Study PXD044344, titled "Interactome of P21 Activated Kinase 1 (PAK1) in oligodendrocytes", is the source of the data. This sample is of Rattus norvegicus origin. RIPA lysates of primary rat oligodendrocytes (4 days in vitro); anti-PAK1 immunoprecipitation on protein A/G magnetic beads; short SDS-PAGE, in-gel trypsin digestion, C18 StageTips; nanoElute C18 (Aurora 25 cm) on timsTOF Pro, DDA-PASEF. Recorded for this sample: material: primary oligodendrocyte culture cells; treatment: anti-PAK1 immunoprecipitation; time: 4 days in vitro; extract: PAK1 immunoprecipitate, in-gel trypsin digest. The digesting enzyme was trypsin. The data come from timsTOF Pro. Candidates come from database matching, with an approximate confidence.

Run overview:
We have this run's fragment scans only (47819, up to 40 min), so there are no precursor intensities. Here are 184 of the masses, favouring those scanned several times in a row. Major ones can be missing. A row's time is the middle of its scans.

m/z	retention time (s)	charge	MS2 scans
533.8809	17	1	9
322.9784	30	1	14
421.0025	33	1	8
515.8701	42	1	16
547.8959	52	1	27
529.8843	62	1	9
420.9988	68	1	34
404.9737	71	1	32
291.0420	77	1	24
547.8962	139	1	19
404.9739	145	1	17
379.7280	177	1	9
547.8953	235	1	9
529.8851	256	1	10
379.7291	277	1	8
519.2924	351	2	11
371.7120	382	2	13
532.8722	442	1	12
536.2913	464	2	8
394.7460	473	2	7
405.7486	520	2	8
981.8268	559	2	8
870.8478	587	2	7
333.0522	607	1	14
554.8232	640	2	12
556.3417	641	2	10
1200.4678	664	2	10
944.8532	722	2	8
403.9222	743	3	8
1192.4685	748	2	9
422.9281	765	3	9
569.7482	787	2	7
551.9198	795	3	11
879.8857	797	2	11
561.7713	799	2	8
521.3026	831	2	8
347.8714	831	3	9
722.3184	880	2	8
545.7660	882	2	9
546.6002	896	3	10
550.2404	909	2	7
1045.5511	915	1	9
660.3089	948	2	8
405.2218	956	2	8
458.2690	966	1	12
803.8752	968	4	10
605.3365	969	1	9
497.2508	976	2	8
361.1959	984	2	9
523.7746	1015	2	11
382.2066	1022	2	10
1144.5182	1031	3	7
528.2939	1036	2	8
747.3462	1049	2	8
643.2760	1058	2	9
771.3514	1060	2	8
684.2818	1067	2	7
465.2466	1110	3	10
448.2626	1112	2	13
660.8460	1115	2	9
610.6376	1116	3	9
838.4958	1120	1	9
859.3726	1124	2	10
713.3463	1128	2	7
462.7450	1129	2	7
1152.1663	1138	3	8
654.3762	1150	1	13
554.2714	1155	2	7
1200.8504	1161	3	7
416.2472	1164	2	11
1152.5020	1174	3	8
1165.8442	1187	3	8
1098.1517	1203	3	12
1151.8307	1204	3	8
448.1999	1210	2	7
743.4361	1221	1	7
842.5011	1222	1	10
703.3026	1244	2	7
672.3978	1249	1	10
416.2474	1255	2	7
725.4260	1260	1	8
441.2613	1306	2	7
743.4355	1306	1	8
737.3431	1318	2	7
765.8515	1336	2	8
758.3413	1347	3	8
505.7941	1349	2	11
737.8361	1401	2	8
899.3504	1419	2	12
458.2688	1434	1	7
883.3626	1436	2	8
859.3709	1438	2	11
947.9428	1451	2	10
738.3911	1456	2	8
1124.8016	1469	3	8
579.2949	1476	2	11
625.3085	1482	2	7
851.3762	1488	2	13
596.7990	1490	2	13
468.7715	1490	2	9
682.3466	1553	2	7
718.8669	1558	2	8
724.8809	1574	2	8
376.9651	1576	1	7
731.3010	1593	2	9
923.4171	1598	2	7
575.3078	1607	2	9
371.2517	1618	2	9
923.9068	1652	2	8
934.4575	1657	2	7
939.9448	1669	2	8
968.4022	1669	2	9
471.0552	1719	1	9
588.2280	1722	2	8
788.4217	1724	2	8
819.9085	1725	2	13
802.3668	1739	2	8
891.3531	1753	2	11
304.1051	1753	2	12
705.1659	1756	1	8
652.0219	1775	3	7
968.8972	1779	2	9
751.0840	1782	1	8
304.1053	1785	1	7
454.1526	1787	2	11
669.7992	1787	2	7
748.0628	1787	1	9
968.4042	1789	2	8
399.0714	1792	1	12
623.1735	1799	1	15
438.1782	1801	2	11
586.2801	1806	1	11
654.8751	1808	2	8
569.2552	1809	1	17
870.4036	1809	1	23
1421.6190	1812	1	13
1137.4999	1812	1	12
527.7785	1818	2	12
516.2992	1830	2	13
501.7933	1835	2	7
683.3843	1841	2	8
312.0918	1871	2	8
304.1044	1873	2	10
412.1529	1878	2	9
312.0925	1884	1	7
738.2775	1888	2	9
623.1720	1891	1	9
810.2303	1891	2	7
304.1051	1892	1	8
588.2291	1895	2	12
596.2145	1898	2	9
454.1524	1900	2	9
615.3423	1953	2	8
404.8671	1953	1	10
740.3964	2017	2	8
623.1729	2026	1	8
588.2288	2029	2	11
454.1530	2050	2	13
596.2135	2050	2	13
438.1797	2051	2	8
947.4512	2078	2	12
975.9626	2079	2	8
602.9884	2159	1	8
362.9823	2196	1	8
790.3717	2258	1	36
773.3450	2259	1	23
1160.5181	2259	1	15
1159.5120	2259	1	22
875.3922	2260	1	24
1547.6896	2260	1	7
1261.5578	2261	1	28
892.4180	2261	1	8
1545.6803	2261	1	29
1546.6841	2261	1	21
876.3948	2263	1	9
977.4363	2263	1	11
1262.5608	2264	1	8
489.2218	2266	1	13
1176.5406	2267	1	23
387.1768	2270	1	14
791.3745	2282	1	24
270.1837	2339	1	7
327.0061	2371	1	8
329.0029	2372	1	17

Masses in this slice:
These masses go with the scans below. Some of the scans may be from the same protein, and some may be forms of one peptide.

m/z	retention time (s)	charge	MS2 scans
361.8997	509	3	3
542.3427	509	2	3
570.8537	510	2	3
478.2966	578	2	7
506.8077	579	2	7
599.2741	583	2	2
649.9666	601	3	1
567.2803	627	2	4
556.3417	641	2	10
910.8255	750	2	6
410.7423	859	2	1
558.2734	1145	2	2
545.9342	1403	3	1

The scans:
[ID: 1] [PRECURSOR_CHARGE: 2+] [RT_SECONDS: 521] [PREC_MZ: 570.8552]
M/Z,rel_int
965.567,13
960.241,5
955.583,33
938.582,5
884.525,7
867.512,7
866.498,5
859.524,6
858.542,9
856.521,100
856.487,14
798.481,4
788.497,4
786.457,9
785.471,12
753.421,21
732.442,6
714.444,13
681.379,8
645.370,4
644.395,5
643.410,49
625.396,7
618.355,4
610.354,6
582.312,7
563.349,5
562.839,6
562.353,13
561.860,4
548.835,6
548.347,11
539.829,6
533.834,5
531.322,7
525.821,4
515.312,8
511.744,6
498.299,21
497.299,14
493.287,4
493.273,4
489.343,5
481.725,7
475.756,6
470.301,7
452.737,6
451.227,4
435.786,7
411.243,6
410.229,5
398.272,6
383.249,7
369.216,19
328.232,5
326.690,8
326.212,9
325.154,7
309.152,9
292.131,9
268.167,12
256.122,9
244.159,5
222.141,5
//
Labelled peaks: 268.167 is b2-NH3+, 326.690 is b7++, 328.232 is a3+, 410.229 is b4-NH3+, 470.301 is a5+, 489.343 is y4+, 498.299 is b5+, 625.396 is y6-H2O+, 643.410 is y6+, 714.444 is y7+, 753.421 is b8+, 785.471 is y8+, 856.521 is y9+, 866.498 is b9+, 955.583 is y10+
Potential peptides:
1. [+57.0215]-KVAAAPGTLKK | 75%
2. K[+57.0215]VAAAPGTLKK | 15%
These differ only in where the modification sits.

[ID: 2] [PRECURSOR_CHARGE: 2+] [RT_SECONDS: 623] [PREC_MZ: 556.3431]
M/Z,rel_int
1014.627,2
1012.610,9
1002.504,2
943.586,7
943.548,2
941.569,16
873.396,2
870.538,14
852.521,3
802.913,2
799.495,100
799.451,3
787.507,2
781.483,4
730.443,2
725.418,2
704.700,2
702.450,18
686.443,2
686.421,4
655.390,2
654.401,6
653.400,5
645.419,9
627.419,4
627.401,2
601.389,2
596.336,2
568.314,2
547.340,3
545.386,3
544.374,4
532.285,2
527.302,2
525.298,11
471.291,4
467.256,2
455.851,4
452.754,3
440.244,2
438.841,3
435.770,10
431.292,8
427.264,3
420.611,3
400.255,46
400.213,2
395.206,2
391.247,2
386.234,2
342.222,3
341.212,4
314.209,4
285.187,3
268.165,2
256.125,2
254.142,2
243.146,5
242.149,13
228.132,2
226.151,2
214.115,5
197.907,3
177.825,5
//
Labelled peaks: 214.115 is int(AAA), 242.149 is b3+, 314.209 is y5-H2O++, 391.247 is y7-H2O++, 400.255 is y7++, 427.264 is y8-NH3++, 431.292 is y3+, 435.770 is y8++, 467.256 is b6+, 471.291 is y9++, 544.374 is y4+, 547.340 is parent-H2O++, 568.314 is b7+, 627.419 is y5-H2O+, 645.419 is y5+, 702.450 is y6+, 781.483 is y7-H2O+, 799.495 is y7+, 852.521 is y8-H2O+, 870.538 is y8+, 941.569 is y9+, 1012.610 is y10+
Potential peptides:
1. VAAAPGTLKK[+27.9949]K | 60%
2. VAAAPGTLK[+27.9949]KK | 25%
These differ only in where the modification sits.

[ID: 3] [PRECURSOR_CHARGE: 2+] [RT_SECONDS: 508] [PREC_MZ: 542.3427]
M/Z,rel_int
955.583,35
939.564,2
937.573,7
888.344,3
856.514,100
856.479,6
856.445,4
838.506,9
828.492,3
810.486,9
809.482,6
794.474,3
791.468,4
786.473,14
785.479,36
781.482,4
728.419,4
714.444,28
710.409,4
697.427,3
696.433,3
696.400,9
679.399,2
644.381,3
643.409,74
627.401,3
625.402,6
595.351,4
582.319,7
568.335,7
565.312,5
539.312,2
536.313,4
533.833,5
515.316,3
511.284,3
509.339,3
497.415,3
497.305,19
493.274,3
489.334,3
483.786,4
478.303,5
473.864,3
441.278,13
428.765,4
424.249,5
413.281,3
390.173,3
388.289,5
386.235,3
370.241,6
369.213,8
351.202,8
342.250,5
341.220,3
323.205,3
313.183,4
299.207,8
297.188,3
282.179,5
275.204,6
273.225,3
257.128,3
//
Labelled peaks: 275.204 is y2+, 282.179 is b3-NH3+, 299.207 is b3+, 313.183 is int(VAAA), 342.250 is a4+, 370.241 is b4+, 388.289 is y3+, 413.281 is a5+, 424.249 is b5-NH3+, 428.765 is y9++, 441.278 is b5+, 478.303 is y10++, 489.334 is y4+, 497.305 is int(PGTLK), 533.833 is parent-NH3++, 595.351 is b7+, 625.402 is y6-H2O+, 643.409 is y6+, 696.400 is b8+, 696.433 is y7-H2O+, 697.427 is y7-NH3+, 714.444 is y7+, 781.482 is a9+, 785.479 is y8+, 791.468 is b9-H2O+, 809.482 is b9+, 838.506 is y9-H2O+, 856.514 is y9+, 937.573 is b10+, 955.583 is y10+
Potential peptides:
1. KVAAAPGTLKK | 99%

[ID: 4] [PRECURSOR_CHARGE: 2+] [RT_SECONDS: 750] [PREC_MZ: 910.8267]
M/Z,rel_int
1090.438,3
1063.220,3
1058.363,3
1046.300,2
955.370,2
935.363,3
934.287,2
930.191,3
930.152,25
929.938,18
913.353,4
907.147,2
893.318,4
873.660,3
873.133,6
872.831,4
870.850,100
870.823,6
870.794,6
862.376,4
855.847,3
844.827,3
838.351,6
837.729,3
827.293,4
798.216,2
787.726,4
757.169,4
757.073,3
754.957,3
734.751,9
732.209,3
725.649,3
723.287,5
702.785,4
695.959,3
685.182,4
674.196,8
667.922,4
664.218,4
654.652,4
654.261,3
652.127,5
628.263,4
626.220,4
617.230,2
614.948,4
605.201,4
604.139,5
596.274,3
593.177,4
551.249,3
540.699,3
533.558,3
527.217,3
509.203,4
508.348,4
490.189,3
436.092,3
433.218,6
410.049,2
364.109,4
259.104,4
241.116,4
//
Labelled peaks: 433.218 is y5+, 490.189 is b7+, 596.274 is y6+
Potential peptides:
1. GSSSGGGY[+79.9663]SSGSSSYGSGGR | 20%
2. GSSSGGGYS[+79.9663]SGSSSYGSGGR | 10%
3. GSSSGGGYSS[+79.9663]GSSSYGSGGR | 10%
4. GSSSGGGYSSGSS[+79.9663]SYGSGGR | 5%
These differ only in where the modification sits.

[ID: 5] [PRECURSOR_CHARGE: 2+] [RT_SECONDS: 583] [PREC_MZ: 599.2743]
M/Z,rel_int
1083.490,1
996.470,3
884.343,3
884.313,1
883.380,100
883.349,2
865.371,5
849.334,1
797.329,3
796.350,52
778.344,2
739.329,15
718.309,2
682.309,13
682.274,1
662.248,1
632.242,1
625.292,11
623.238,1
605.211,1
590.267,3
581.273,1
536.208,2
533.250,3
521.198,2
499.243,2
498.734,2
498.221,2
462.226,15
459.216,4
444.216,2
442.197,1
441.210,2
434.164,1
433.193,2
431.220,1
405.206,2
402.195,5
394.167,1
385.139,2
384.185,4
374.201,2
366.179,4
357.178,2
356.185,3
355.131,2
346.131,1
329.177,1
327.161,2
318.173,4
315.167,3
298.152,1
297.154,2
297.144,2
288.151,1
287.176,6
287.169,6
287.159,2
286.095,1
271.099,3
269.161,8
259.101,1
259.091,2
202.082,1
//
Labelled peaks: 202.082 is b3+, 259.101 is int(SGGG), 287.169 is a4+, 288.151 is int(SIS), 297.154 is b4-H2O+, 315.167 is b4+, 318.173 is y4+, 374.201 is a5+, 384.185 is b5-H2O+, 402.195 is b5+, 405.206 is y5+, 431.220 is a6+, 433.193 is y11-H2O++, 441.210 is b6-H2O+, 442.197 is y11++, 444.216 is y6-H2O+, 459.216 is b6+, 462.226 is y6+, 498.221 is b7-H2O+, 498.734 is y12++, 533.250 is y13-H2O++, 590.267 is parent-H2O++, 625.292 is y7+, 682.309 is y8+, 718.309 is b9-H2O+, 739.329 is y9+, 778.344 is y10-H2O+, 796.350 is y10+, 865.371 is y11-H2O+, 883.380 is y11+, 996.470 is y12+, 1083.490 is y13+
Potential peptides:
1. GGSISGGGYGSGGGK | 99%

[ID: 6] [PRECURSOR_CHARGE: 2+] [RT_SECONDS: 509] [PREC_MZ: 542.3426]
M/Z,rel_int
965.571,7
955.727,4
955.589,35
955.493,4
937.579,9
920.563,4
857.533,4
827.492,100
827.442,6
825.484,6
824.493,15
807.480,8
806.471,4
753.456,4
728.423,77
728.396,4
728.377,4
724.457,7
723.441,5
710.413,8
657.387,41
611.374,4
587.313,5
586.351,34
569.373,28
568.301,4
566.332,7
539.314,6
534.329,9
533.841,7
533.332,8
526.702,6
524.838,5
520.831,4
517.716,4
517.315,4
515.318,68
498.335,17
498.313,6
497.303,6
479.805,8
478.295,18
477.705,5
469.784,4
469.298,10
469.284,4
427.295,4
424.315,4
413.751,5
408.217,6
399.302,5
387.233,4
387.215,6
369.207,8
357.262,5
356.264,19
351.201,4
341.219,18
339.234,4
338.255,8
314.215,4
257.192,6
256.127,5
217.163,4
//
Labelled peaks: 256.127 is int(PGT), 257.192 is b2+, 338.255 is b3-H2O+, 339.234 is b3-NH3+, 356.264 is b3+, 369.207 is int(PGTL), 399.302 is a4+, 427.295 is b4+, 469.298 is b10++, 469.784 is y10-NH3++, 478.295 is y10++, 497.303 is y5-H2O+, 498.335 is b5+, 515.318 is y5+, 533.332 is parent-H2O++, 533.841 is parent-NH3++, 569.373 is b6+, 586.351 is y6+, 657.387 is y7+, 710.413 is y8-H2O+, 723.441 is b8+, 728.423 is y8+, 806.471 is b9-H2O+, 807.480 is b9-NH3+, 824.493 is b9+, 827.492 is y9+, 920.563 is b10-NH3+, 937.579 is b10+, 955.589 is y10+
Potential peptides:
1. KKVAAAPGTLK | 99%

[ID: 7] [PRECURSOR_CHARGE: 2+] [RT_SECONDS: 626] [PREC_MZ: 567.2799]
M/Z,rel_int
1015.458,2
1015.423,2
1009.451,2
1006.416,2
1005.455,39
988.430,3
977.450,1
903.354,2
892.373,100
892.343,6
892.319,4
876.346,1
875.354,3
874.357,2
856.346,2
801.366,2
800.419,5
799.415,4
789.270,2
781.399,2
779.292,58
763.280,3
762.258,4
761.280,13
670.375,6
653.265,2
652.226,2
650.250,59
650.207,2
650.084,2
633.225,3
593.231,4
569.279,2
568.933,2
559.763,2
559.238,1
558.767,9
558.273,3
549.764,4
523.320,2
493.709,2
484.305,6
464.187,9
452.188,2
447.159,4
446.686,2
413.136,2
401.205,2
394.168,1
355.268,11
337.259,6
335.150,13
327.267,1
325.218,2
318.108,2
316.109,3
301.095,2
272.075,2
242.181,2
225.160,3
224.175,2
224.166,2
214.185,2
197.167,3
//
Labelled peaks: 224.175 is b2-H2O+, 225.160 is b2-NH3+, 242.181 is b2+, 316.109 is int(EGE), 327.267 is a3+, 335.150 is y2+, 337.259 is b3-H2O+, 355.268 is b3+, 446.686 is y7++, 447.159 is y3-NH3+, 464.187 is y3+, 484.305 is b4+, 523.320 is b5-H2O+, 558.273 is parent-H2O++, 558.767 is parent-NH3++, 593.231 is y4+, 633.225 is y5-NH3+, 650.250 is y5+, 670.375 is b6+, 761.280 is y6-H2O+, 762.258 is y6-NH3+, 779.292 is y6+, 781.399 is b7-H2O+, 799.415 is b7+, 874.357 is y7-H2O+, 875.354 is y7-NH3+, 892.373 is y7+, 988.430 is y8-NH3+, 1005.455 is y8+
Potential peptides:
1. KLLEGEEC[+57.0215]R | 99%

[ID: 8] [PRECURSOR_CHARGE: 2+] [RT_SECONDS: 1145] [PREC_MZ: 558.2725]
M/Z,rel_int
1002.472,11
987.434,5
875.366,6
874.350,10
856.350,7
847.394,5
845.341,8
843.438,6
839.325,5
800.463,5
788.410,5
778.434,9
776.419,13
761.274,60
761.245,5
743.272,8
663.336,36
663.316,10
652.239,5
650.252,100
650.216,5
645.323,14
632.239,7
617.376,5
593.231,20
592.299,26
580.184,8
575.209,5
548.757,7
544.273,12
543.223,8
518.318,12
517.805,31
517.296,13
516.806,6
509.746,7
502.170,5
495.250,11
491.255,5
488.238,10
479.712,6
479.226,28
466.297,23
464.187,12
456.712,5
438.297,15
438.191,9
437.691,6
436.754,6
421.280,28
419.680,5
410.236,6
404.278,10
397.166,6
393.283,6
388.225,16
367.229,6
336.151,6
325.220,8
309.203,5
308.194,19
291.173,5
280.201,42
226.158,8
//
Against scan 7, this peptide measures about 18.01 Da lighter. Recurring here: scan 7's y3+, y4+ and y5+. Shifted by that mass: that scan's b4+ to 466.297, y6+ to 761.274, y7+ to 874.350, y8+ to 987.434.
Labelled peaks: 437.691 is y7++, 464.187 is y3+, 466.297 is b4+, 575.209 is y4-H2O+, 593.231 is y4+, 632.239 is y5-H2O+, 650.252 is y5+, 743.272 is y6-H2O+, 761.274 is y6+, 856.350 is y7-H2O+, 874.350 is y7+, 987.434 is y8+
Potential peptides:
1. KLLE[-18.0106]GEEC[+57.0215]R | 90%

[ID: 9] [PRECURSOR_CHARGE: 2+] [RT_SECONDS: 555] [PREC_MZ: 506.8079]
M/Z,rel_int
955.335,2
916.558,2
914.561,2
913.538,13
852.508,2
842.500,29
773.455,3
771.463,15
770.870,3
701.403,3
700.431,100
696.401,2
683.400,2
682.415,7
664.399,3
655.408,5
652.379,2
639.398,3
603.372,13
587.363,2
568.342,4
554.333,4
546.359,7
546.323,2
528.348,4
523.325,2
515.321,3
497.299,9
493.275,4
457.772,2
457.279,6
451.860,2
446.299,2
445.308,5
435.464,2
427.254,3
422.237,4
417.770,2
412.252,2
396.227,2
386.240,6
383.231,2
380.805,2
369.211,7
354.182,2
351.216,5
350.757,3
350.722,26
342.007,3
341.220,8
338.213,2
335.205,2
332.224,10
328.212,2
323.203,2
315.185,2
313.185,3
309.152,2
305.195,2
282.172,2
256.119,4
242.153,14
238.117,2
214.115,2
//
Labelled peaks: 242.153 is b3+, 313.185 is b4+, 332.224 is y2+, 350.722 is y6++, 369.211 is int(PGTL), 386.240 is y7++, 445.308 is y3+, 457.279 is y9++, 528.348 is y4-H2O+, 546.359 is y4+, 603.372 is y5+, 682.415 is y6-H2O+, 683.400 is y6-NH3+, 700.431 is y6+, 771.463 is y7+, 842.500 is y8+, 913.538 is y9+
Potential peptides:
1. VAAAPGTLK[+57.0215]K | 70%
2. VAAAPGTLKK[+57.0215] | 5%
These differ only in where the modification sits.

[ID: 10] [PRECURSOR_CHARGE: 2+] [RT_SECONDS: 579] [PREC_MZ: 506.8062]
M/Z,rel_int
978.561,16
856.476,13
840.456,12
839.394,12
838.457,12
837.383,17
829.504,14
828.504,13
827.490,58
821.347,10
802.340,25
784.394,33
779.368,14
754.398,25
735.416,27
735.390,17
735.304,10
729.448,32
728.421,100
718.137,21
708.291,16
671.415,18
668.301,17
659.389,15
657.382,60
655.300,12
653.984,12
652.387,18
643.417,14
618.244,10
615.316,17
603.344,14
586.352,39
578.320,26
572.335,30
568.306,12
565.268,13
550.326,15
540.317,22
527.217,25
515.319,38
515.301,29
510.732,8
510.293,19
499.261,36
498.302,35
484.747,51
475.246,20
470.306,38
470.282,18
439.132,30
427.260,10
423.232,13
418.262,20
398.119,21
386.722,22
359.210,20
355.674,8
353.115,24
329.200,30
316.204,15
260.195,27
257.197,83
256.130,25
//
Against scan 6, the neutral mass is about 71.07 Da lighter. Shared peaks include scan 6's y5+, y6+, y7+, y8+ and y9+. Moved by the same mass: that scan's b5+ to 427.260 (b4+ here), b6+ to 498.302 (b5+ here).
Labelled peaks: 256.130 is int(PGT), 257.197 is a2+, 260.195 is y2+, 329.200 is y7++, 418.262 is y4+, 427.260 is b4+, 470.306 is a5+, 498.302 is b5+, 515.319 is y5+, 578.320 is b6-NH3+, 586.352 is y6+, 652.387 is b7+, 657.382 is y7+, 728.421 is y8+, 735.416 is b8-H2O+, 827.490 is y9+
Potential peptides:
1. [+57.0215]-KVAAAPGTLK | 80%
2. K[+57.0215]VAAAPGTLK | 10%
These differ only in where the modification sits.

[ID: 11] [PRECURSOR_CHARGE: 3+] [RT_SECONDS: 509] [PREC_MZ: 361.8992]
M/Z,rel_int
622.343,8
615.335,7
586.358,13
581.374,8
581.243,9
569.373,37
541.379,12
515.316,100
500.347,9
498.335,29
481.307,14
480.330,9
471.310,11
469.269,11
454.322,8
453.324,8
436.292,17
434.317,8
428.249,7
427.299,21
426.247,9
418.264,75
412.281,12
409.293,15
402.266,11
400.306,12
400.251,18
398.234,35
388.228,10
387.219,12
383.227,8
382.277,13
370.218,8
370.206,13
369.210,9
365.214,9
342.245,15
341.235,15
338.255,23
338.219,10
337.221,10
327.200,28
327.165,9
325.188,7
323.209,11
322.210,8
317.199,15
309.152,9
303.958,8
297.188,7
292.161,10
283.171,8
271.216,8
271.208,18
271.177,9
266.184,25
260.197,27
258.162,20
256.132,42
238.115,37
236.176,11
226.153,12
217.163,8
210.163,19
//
The same neutral mass as scan 6, at another charge and at about the same time. The peaks in common include that scan's b4+, b5+, b6+, y5+ and y6+.
Labelled peaks: 258.162 is y5++, 260.197 is y2+, 327.165 is int(APGT), 338.255 is b3-H2O+, 369.210 is int(PGTL), 400.251 is y4-H2O+, 409.293 is b4-H2O+, 418.264 is y4+, 427.299 is b4+, 480.330 is b5-H2O+, 481.307 is b5-NH3+, 498.335 is b5+, 515.316 is y5+, 541.379 is a6+, 569.373 is b6+, 586.358 is y6+
Potential peptides:
1. KKVAAAPGTLK | 98%

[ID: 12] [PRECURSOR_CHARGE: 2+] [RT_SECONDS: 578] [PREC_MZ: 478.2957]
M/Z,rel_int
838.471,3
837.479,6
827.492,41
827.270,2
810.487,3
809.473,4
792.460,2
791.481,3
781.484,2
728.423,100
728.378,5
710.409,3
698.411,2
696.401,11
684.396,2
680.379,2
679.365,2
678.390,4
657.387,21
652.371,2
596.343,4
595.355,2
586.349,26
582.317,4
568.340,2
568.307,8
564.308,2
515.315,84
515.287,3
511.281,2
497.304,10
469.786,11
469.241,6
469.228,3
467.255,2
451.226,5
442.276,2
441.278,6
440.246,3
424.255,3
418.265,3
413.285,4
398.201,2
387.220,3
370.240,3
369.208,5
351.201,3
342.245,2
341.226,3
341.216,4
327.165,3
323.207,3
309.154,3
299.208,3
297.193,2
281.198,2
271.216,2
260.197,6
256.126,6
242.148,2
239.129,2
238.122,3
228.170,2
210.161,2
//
Relative to scan 6, this peptide measures about 128.09 Da lighter. Recurring here: scan 6's y5+, y6+, y7+, y8+ and y9+. Shifted by that mass: scan 6's b3+ to 228.170 (b2+ here), b4+ to 299.208 (b3+ here), b5+ to 370.240 (b4+ here), b6+ to 441.278 (b5+ here), b8+ to 595.355 (b7+ here).
Labelled peaks: 210.161 is b2-H2O+, 228.170 is b2+, 242.148 is int(VAA), 256.126 is int(PGT), 260.197 is y2+, 271.216 is a3+, 281.198 is b3-H2O+, 299.208 is b3+, 327.165 is int(APGT), 342.245 is a4+, 369.208 is int(PGTL), 370.240 is b4+, 413.285 is a5+, 418.265 is y4+, 424.255 is b5-NH3+, 441.278 is b5+, 469.786 is parent-NH3++, 497.304 is y5-H2O+, 515.315 is y5+, 568.340 is y6-H2O+, 586.349 is y6+, 595.355 is b7+, 657.387 is y7+, 678.390 is b8-H2O+, 679.365 is b8-NH3+, 696.401 is b8+, 710.409 is y8-H2O+, 728.423 is y8+, 781.484 is a9+, 791.481 is b9-H2O+, 792.460 is b9-NH3+, 809.473 is b9+, 810.487 is y9-NH3+, 827.492 is y9+
Potential peptides:
1. KVAAAPGTLK | 99%

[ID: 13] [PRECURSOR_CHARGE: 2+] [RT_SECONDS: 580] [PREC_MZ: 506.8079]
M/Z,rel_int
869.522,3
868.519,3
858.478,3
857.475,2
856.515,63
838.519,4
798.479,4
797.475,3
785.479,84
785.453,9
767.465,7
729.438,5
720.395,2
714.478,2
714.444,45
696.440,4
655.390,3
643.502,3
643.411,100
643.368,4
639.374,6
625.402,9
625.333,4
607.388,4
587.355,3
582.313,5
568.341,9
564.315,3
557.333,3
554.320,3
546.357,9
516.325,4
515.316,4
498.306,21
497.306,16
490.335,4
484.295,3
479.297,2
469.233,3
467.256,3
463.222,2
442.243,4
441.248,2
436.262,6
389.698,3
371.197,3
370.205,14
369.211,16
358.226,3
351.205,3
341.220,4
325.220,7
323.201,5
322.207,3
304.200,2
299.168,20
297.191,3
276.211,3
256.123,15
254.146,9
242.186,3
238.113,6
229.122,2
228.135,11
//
Relative to scan 3, this peptide measures about 71.07 Da lighter. Recurring here: that scan's y6+, y7+, y8+ and y9+. Shifted by that mass: scan 3's b4+ to 299.168 (b3+ here), b5+ to 370.205 (b4+ here).
Labelled peaks: 242.186 is int(LK), 299.168 is b3+, 322.207 is y6++, 369.211 is int(PGTL), 370.205 is b4+, 467.256 is b5+, 497.306 is int(PGTLK), 546.357 is y5+, 625.402 is y6-H2O+, 643.411 is y6+, 696.440 is y7-H2O+, 714.444 is y7+, 720.395 is b8-H2O+, 767.465 is y8-H2O+, 785.479 is y8+, 856.515 is y9+
Potential peptides:
1. [+57.0215]-VAAAPGTLKK | 85%

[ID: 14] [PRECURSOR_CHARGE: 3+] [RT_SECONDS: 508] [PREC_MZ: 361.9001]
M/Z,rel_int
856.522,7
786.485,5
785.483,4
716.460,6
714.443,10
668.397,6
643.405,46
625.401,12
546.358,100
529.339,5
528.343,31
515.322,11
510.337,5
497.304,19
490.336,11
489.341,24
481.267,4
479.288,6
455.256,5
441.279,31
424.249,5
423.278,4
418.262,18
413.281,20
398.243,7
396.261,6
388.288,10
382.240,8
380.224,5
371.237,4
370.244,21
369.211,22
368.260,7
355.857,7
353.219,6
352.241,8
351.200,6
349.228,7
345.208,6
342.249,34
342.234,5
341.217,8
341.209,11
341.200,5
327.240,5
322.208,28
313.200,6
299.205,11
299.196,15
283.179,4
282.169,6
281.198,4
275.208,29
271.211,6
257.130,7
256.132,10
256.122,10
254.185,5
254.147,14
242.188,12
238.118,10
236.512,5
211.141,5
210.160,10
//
The same neutral mass as scan 3, in a different charge state and at about the same time. Shared peaks include scan 3's b5+, y2+, y3+, y4+, y6+, y7+, y8+ and y9+.
Labelled peaks: 210.160 is b2-H2O+, 211.141 is b2-NH3+, 271.211 is a3+, 275.208 is y2+, 281.198 is b3-H2O+, 299.205 is b3+, 313.200 is y6-H2O++, 322.208 is y6++, 342.249 is a4+, 352.241 is b4-H2O+, 353.219 is b4-NH3+, 369.211 is int(PGTL), 370.244 is b4+, 388.288 is y3+, 413.281 is a5+, 423.278 is b5-H2O+, 424.249 is b5-NH3+, 441.279 is b5+, 489.341 is y4+, 497.304 is int(PGTLK), 528.343 is y5-H2O+, 529.339 is y5-NH3+, 546.358 is y5+, 625.401 is y6-H2O+, 643.405 is y6+, 714.443 is y7+, 785.483 is y8+, 856.522 is y9+
Potential peptides:
1. KVAAAPGTLKK | 99%

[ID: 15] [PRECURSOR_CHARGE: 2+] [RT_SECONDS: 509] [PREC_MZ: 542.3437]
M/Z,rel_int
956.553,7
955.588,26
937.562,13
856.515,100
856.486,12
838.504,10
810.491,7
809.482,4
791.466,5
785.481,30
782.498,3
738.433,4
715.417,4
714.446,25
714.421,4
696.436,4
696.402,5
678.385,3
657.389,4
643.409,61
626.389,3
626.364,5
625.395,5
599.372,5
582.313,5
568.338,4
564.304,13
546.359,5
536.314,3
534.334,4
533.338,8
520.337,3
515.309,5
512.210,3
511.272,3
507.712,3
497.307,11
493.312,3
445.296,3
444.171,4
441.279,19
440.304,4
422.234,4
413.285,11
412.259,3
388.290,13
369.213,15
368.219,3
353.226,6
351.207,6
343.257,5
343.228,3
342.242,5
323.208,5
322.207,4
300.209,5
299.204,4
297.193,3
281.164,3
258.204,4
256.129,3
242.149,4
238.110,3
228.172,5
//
Same precursor as scan 3 and at about the same time. Shared peaks include scan 3's b9+, b10+, y3+, y6+, y7+, y8+, y9+ and y10+.
Labelled peaks: 228.172 is b2+, 242.149 is int(VAA), 256.129 is int(PGT), 299.204 is b3+, 322.207 is y6++, 369.213 is int(PGTL), 388.290 is y3+, 413.285 is a5+, 441.279 is b5+, 497.307 is int(PGTLK), 533.338 is parent-H2O++, 546.359 is y5+, 625.395 is y6-H2O+, 626.389 is y6-NH3+, 643.409 is y6+, 678.385 is b8-H2O+, 696.402 is b8+, 696.436 is y7-H2O+, 714.446 is y7+, 785.481 is y8+, 791.466 is b9-H2O+, 809.482 is b9+, 838.504 is y9-H2O+, 856.515 is y9+, 937.562 is b10+, 955.588 is y10+
Potential peptides:
1. KVAAAPGTLKK | 99%

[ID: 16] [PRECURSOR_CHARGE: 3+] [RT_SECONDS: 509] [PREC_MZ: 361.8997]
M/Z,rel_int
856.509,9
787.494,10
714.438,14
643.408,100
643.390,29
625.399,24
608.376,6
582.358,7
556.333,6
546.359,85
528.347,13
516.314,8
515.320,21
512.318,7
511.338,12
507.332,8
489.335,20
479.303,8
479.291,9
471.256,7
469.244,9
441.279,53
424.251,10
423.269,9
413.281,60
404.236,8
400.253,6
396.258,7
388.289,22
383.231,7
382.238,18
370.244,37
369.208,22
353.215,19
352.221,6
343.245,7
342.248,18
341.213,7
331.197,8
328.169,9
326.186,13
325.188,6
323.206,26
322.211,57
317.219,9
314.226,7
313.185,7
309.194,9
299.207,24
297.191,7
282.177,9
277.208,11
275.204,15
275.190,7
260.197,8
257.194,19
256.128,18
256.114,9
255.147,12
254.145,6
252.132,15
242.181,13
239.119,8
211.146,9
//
Same precursor as scan 14 and at about the same time. Recurring here: that scan's y2+, y3+, y4+, y5+, y6+, y6++, y7+ and y9+.
Labelled peaks: 211.146 is b2-NH3+, 256.128 is int(PGT), 257.194 is y2-H2O+, 275.204 is y2+, 282.177 is b3-NH3+, 299.207 is b3+, 313.185 is int(VAAA), 322.211 is y6++, 342.248 is a4+, 353.215 is b4-NH3+, 369.208 is int(PGTL), 370.244 is b4+, 388.289 is y3+, 400.253 is int(GTLK), 413.281 is a5+, 423.269 is b5-H2O+, 424.251 is b5-NH3+, 441.279 is b5+, 489.335 is y4+, 528.347 is y5-H2O+, 546.359 is y5+, 625.399 is y6-H2O+, 643.408 is y6+, 714.438 is y7+, 856.509 is y9+
Potential peptides:
1. KVAAAPGTLKK | 99%

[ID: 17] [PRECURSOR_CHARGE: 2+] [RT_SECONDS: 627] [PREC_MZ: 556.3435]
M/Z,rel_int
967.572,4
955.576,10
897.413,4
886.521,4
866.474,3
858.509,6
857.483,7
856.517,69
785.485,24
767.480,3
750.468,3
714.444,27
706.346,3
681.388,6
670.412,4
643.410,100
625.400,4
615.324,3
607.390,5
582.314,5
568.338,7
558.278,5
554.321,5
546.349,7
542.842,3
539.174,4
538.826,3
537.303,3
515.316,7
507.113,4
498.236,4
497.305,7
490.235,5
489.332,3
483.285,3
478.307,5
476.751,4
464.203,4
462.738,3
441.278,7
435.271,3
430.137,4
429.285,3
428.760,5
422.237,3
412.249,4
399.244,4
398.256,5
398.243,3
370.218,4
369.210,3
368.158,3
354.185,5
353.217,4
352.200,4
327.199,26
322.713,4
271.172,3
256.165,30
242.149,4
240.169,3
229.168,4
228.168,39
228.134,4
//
Relative to scan 14, this peptide measures about 27.99 Da heavier. Recurring here: that scan's y4+, y5+, y6+, y7+, y8+ and y9+. Shifted by that mass: that scan's b3+ to 327.199, b4+ to 398.243.
Labelled peaks: 228.168 is a2+, 242.149 is int(VAA), 256.165 is b2+, 327.199 is b3+, 354.185 is b8-NH3++, 369.210 is int(PGTL), 398.243 is b4+, 428.760 is y9++, 478.307 is y10++, 483.285 is b10++, 489.332 is y4+, 497.305 is int(PGTLK), 546.349 is y5+, 625.400 is y6-H2O+, 643.410 is y6+, 714.444 is y7+, 767.480 is y8-H2O+, 785.485 is y8+, 856.517 is y9+, 955.576 is y10+
Potential peptides:
1. K[+27.9949]VAAAPGTLKK | 90%

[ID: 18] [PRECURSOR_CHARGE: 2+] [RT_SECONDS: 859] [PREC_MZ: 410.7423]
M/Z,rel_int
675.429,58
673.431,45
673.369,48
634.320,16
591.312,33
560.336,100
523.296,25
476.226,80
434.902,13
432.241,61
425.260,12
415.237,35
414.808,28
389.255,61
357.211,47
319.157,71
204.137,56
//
Labelled peaks: 204.137 is y2+, 319.157 is y3+, 357.211 is int(KID), 389.255 is b3+, 432.241 is y4+, 560.336 is y5+, 673.431 is y6+
Potential peptides:
1. FIKIDGK | 80%

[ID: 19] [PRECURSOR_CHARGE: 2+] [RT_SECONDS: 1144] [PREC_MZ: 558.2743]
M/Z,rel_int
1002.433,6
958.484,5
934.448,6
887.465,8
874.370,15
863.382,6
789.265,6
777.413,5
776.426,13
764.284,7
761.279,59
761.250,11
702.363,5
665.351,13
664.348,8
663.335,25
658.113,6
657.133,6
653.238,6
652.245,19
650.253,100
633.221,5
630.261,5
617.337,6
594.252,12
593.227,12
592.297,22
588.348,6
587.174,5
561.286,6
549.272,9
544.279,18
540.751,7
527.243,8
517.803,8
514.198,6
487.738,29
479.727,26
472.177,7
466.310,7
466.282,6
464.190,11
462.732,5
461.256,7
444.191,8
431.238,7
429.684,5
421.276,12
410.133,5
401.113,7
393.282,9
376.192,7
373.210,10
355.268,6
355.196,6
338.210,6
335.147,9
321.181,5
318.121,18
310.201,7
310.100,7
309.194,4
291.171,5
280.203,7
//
The same precursor as scan 8 and at about the same time. The peaks in common include scan 8's y3+, y4+, y5+, y6+ and y7+.
Labelled peaks: 318.121 is y2-NH3+, 335.147 is y2+, 355.268 is b3+, 464.190 is y3+, 549.272 is parent-H2O++, 593.227 is y4+, 633.221 is y5-NH3+, 650.253 is y5+, 761.279 is y6+, 874.370 is y7+
Potential peptides:
1. KLLE[-18.0106]GEEC[+57.0215]R | 90%

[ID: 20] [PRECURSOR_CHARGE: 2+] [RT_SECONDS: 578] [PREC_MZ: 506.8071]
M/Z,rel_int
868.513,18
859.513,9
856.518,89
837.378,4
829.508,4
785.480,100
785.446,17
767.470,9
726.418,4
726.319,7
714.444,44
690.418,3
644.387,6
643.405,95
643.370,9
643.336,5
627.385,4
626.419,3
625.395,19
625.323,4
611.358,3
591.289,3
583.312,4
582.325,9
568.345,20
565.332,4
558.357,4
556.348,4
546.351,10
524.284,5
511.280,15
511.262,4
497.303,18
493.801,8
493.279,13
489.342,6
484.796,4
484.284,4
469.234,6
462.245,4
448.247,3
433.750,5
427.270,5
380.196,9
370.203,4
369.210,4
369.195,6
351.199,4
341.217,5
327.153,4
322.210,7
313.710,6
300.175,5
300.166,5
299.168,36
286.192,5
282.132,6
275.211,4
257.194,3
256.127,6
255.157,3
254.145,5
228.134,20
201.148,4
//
The same precursor as scan 13 and at about the same time. Recurring here: scan 13's b3+, b4+, y5+, y6+, y6++, y7+, y8+ and y9+.
Labelled peaks: 228.134 is b2+, 256.127 is int(PGT), 257.194 is y2-H2O+, 275.211 is y2+, 299.168 is b3+, 322.210 is y6++, 369.210 is int(PGTL), 370.203 is b4+, 433.750 is b9++, 489.342 is y4+, 497.303 is int(PGTLK), 524.284 is b6+, 546.351 is y5+, 625.323 is b7+, 625.395 is y6-H2O+, 643.405 is y6+, 714.444 is y7+, 767.470 is y8-H2O+, 785.480 is y8+, 856.518 is y9+
Potential peptides:
1. [+57.0215]-VAAAPGTLKK | 85%

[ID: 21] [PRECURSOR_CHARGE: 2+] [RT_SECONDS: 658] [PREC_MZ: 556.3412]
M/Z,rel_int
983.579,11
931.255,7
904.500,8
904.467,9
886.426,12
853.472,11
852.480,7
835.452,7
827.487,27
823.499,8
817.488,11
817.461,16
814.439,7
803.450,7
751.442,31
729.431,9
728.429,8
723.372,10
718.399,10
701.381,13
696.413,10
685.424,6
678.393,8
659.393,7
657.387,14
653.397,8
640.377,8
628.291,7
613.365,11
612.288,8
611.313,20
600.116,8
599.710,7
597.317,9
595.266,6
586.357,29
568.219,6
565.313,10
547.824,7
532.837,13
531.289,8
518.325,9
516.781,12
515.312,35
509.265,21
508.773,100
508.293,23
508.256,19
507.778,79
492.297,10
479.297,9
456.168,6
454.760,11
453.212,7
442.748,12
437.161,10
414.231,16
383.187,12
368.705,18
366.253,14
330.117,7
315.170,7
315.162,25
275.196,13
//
Compared with scan 6, this peptide measures about 28.00 Da heavier. The peaks in common include that scan's y5+, y6+, y7+, y8+ and y9+. Moved by the same mass, divided by the ion's charge: that scan's b8+ to 751.442, b9+ to 852.480, y10+ to 983.579, y10++ to 492.297.
Labelled peaks: 366.253 is b3-H2O+, 492.297 is y10++, 515.312 is y5+, 547.824 is parent-NH3++, 586.357 is y6+, 640.377 is y7-NH3+, 657.387 is y7+, 728.429 is y8+, 751.442 is b8+, 827.487 is y9+, 835.452 is b9-NH3+, 852.480 is b9+, 983.579 is y10+
Potential peptides:
1. KK[+27.9949]VAAAPGTLK | 70%
2. K[+27.9949]KVAAAPGTLK | 15%
These differ only in where the modification sits.

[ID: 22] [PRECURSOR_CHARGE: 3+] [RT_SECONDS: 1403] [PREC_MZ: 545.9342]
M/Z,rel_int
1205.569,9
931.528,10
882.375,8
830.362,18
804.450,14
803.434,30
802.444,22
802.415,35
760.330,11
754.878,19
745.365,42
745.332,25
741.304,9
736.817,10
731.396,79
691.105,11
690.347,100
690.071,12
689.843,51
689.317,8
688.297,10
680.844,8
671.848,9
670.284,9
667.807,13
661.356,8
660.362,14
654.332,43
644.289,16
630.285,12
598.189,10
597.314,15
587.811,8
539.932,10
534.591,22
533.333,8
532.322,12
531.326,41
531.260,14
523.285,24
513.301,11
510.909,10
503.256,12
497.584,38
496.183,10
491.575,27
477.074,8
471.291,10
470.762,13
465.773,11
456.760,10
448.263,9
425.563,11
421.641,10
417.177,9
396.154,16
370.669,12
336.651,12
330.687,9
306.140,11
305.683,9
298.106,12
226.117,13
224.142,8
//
Labelled peaks: 330.687 is y5++, 456.760 is y8-H2O++, 465.773 is y8++, 523.285 is y9++, 531.326 is y4+, 539.932 is parent-H2O+++, 587.811 is y10-H2O++, 654.332 is y11++, 660.362 is y5+, 680.844 is y12-H2O++, 689.843 is y12++, 731.396 is y6+, 745.365 is y13-NH3++, 802.444 is y7+
Potential peptides:
1. [+42.0106]-SQADFDKAAEEVKR | 99%

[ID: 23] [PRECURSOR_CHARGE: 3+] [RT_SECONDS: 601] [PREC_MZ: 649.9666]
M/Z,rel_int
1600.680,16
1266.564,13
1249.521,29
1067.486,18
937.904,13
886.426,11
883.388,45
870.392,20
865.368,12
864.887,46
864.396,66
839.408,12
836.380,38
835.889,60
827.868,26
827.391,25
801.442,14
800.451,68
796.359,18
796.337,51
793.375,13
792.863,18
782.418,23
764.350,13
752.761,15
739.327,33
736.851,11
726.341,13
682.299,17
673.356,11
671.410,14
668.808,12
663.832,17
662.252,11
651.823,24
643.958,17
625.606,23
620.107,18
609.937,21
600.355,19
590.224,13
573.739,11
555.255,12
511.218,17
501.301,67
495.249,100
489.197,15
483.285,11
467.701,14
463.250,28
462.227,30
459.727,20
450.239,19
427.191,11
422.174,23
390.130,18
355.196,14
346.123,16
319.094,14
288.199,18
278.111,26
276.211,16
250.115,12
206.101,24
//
Labelled peaks: 250.115 is a2+, 278.111 is b2+, 422.174 is b4+, 462.227 is y6+, 467.701 is b11-H2O++, 643.958 is parent-H2O+++, 682.299 is y8+, 726.341 is y18-H2O++, 739.327 is y9+, 796.359 is y10+, 827.391 is y21-NH3++, 835.889 is y21++, 864.396 is y22++, 865.368 is b10+, 883.388 is y11+, 1249.521 is b15-NH3+, 1266.564 is b15+
Potential peptides:
1. [+57.0215]-YGSGGGSKGGSISGGGYGSGGGK | 35%

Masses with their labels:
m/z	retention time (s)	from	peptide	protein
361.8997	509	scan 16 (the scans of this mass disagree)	KVAAAPGTLKK	a variant or close relative of Rpl7
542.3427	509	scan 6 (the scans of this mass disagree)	KKVAAAPGTLK	a variant or close relative of Rpl7
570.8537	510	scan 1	[+57.0215]-KVAAAPGTLKK (site uncertain)	a variant or close relative of Rpl7
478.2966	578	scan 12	KVAAAPGTLK	a variant or close relative of Rpl7
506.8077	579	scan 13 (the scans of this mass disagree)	[+57.0215]-VAAAPGTLKK	a variant or close relative of Rpl7
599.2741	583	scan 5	GGSISGGGYGSGGGK	KRT2 of Homo sapiens (or a close relative), a contaminant
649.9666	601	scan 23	[+57.0215]-YGSGGGSKGGSISGGGYGSGGGK (only a guess)	KRT2 of Homo sapiens (or a close relative), a contaminant, if the peptide is right
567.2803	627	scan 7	KLLEGEEC[+57.0215]R	KRT2 of Homo sapiens (or a close relative), a contaminant
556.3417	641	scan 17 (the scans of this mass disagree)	K[+27.9949]VAAAPGTLKK	a variant or close relative of Rpl7
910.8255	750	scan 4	GSSSGGGY[+79.9663]SSGSSSYGSGGR (only a guess)	KRT2 of Homo sapiens (or a close relative), a contaminant, if the peptide is right
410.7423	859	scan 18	FIKIDGK (uncertain)	Rps4x, if the peptide is right
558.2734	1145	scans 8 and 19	KLLE[-18.0106]GEEC[+57.0215]R	KRT2 of Homo sapiens (or a close relative), a contaminant
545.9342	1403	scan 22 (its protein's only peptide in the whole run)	[+42.0106]-SQADFDKAAEEVKR	Dbi (rests on one peptide)

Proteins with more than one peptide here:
- Scans 1, 2, 3, 6, 10, 11, 12, 13, 14, 15, 16, 17, 20 and 21: 5 peptides of Large ribosomal subunit protein uL30 (Rpl7, P05426) or of its close relatives. Scan 9 may belong here too.
- Scans 5, 7, 8 and 19: 2 peptides of Keratin, type II cytoskeletal 2 epidermal (KRT2, P35908, Homo sapiens), a common contaminant. These scans cover residues 482-490 and 581-595 of its 639 residues. 1 of the peptides could also come from a close relative. Scans 4 and 23 may belong here too.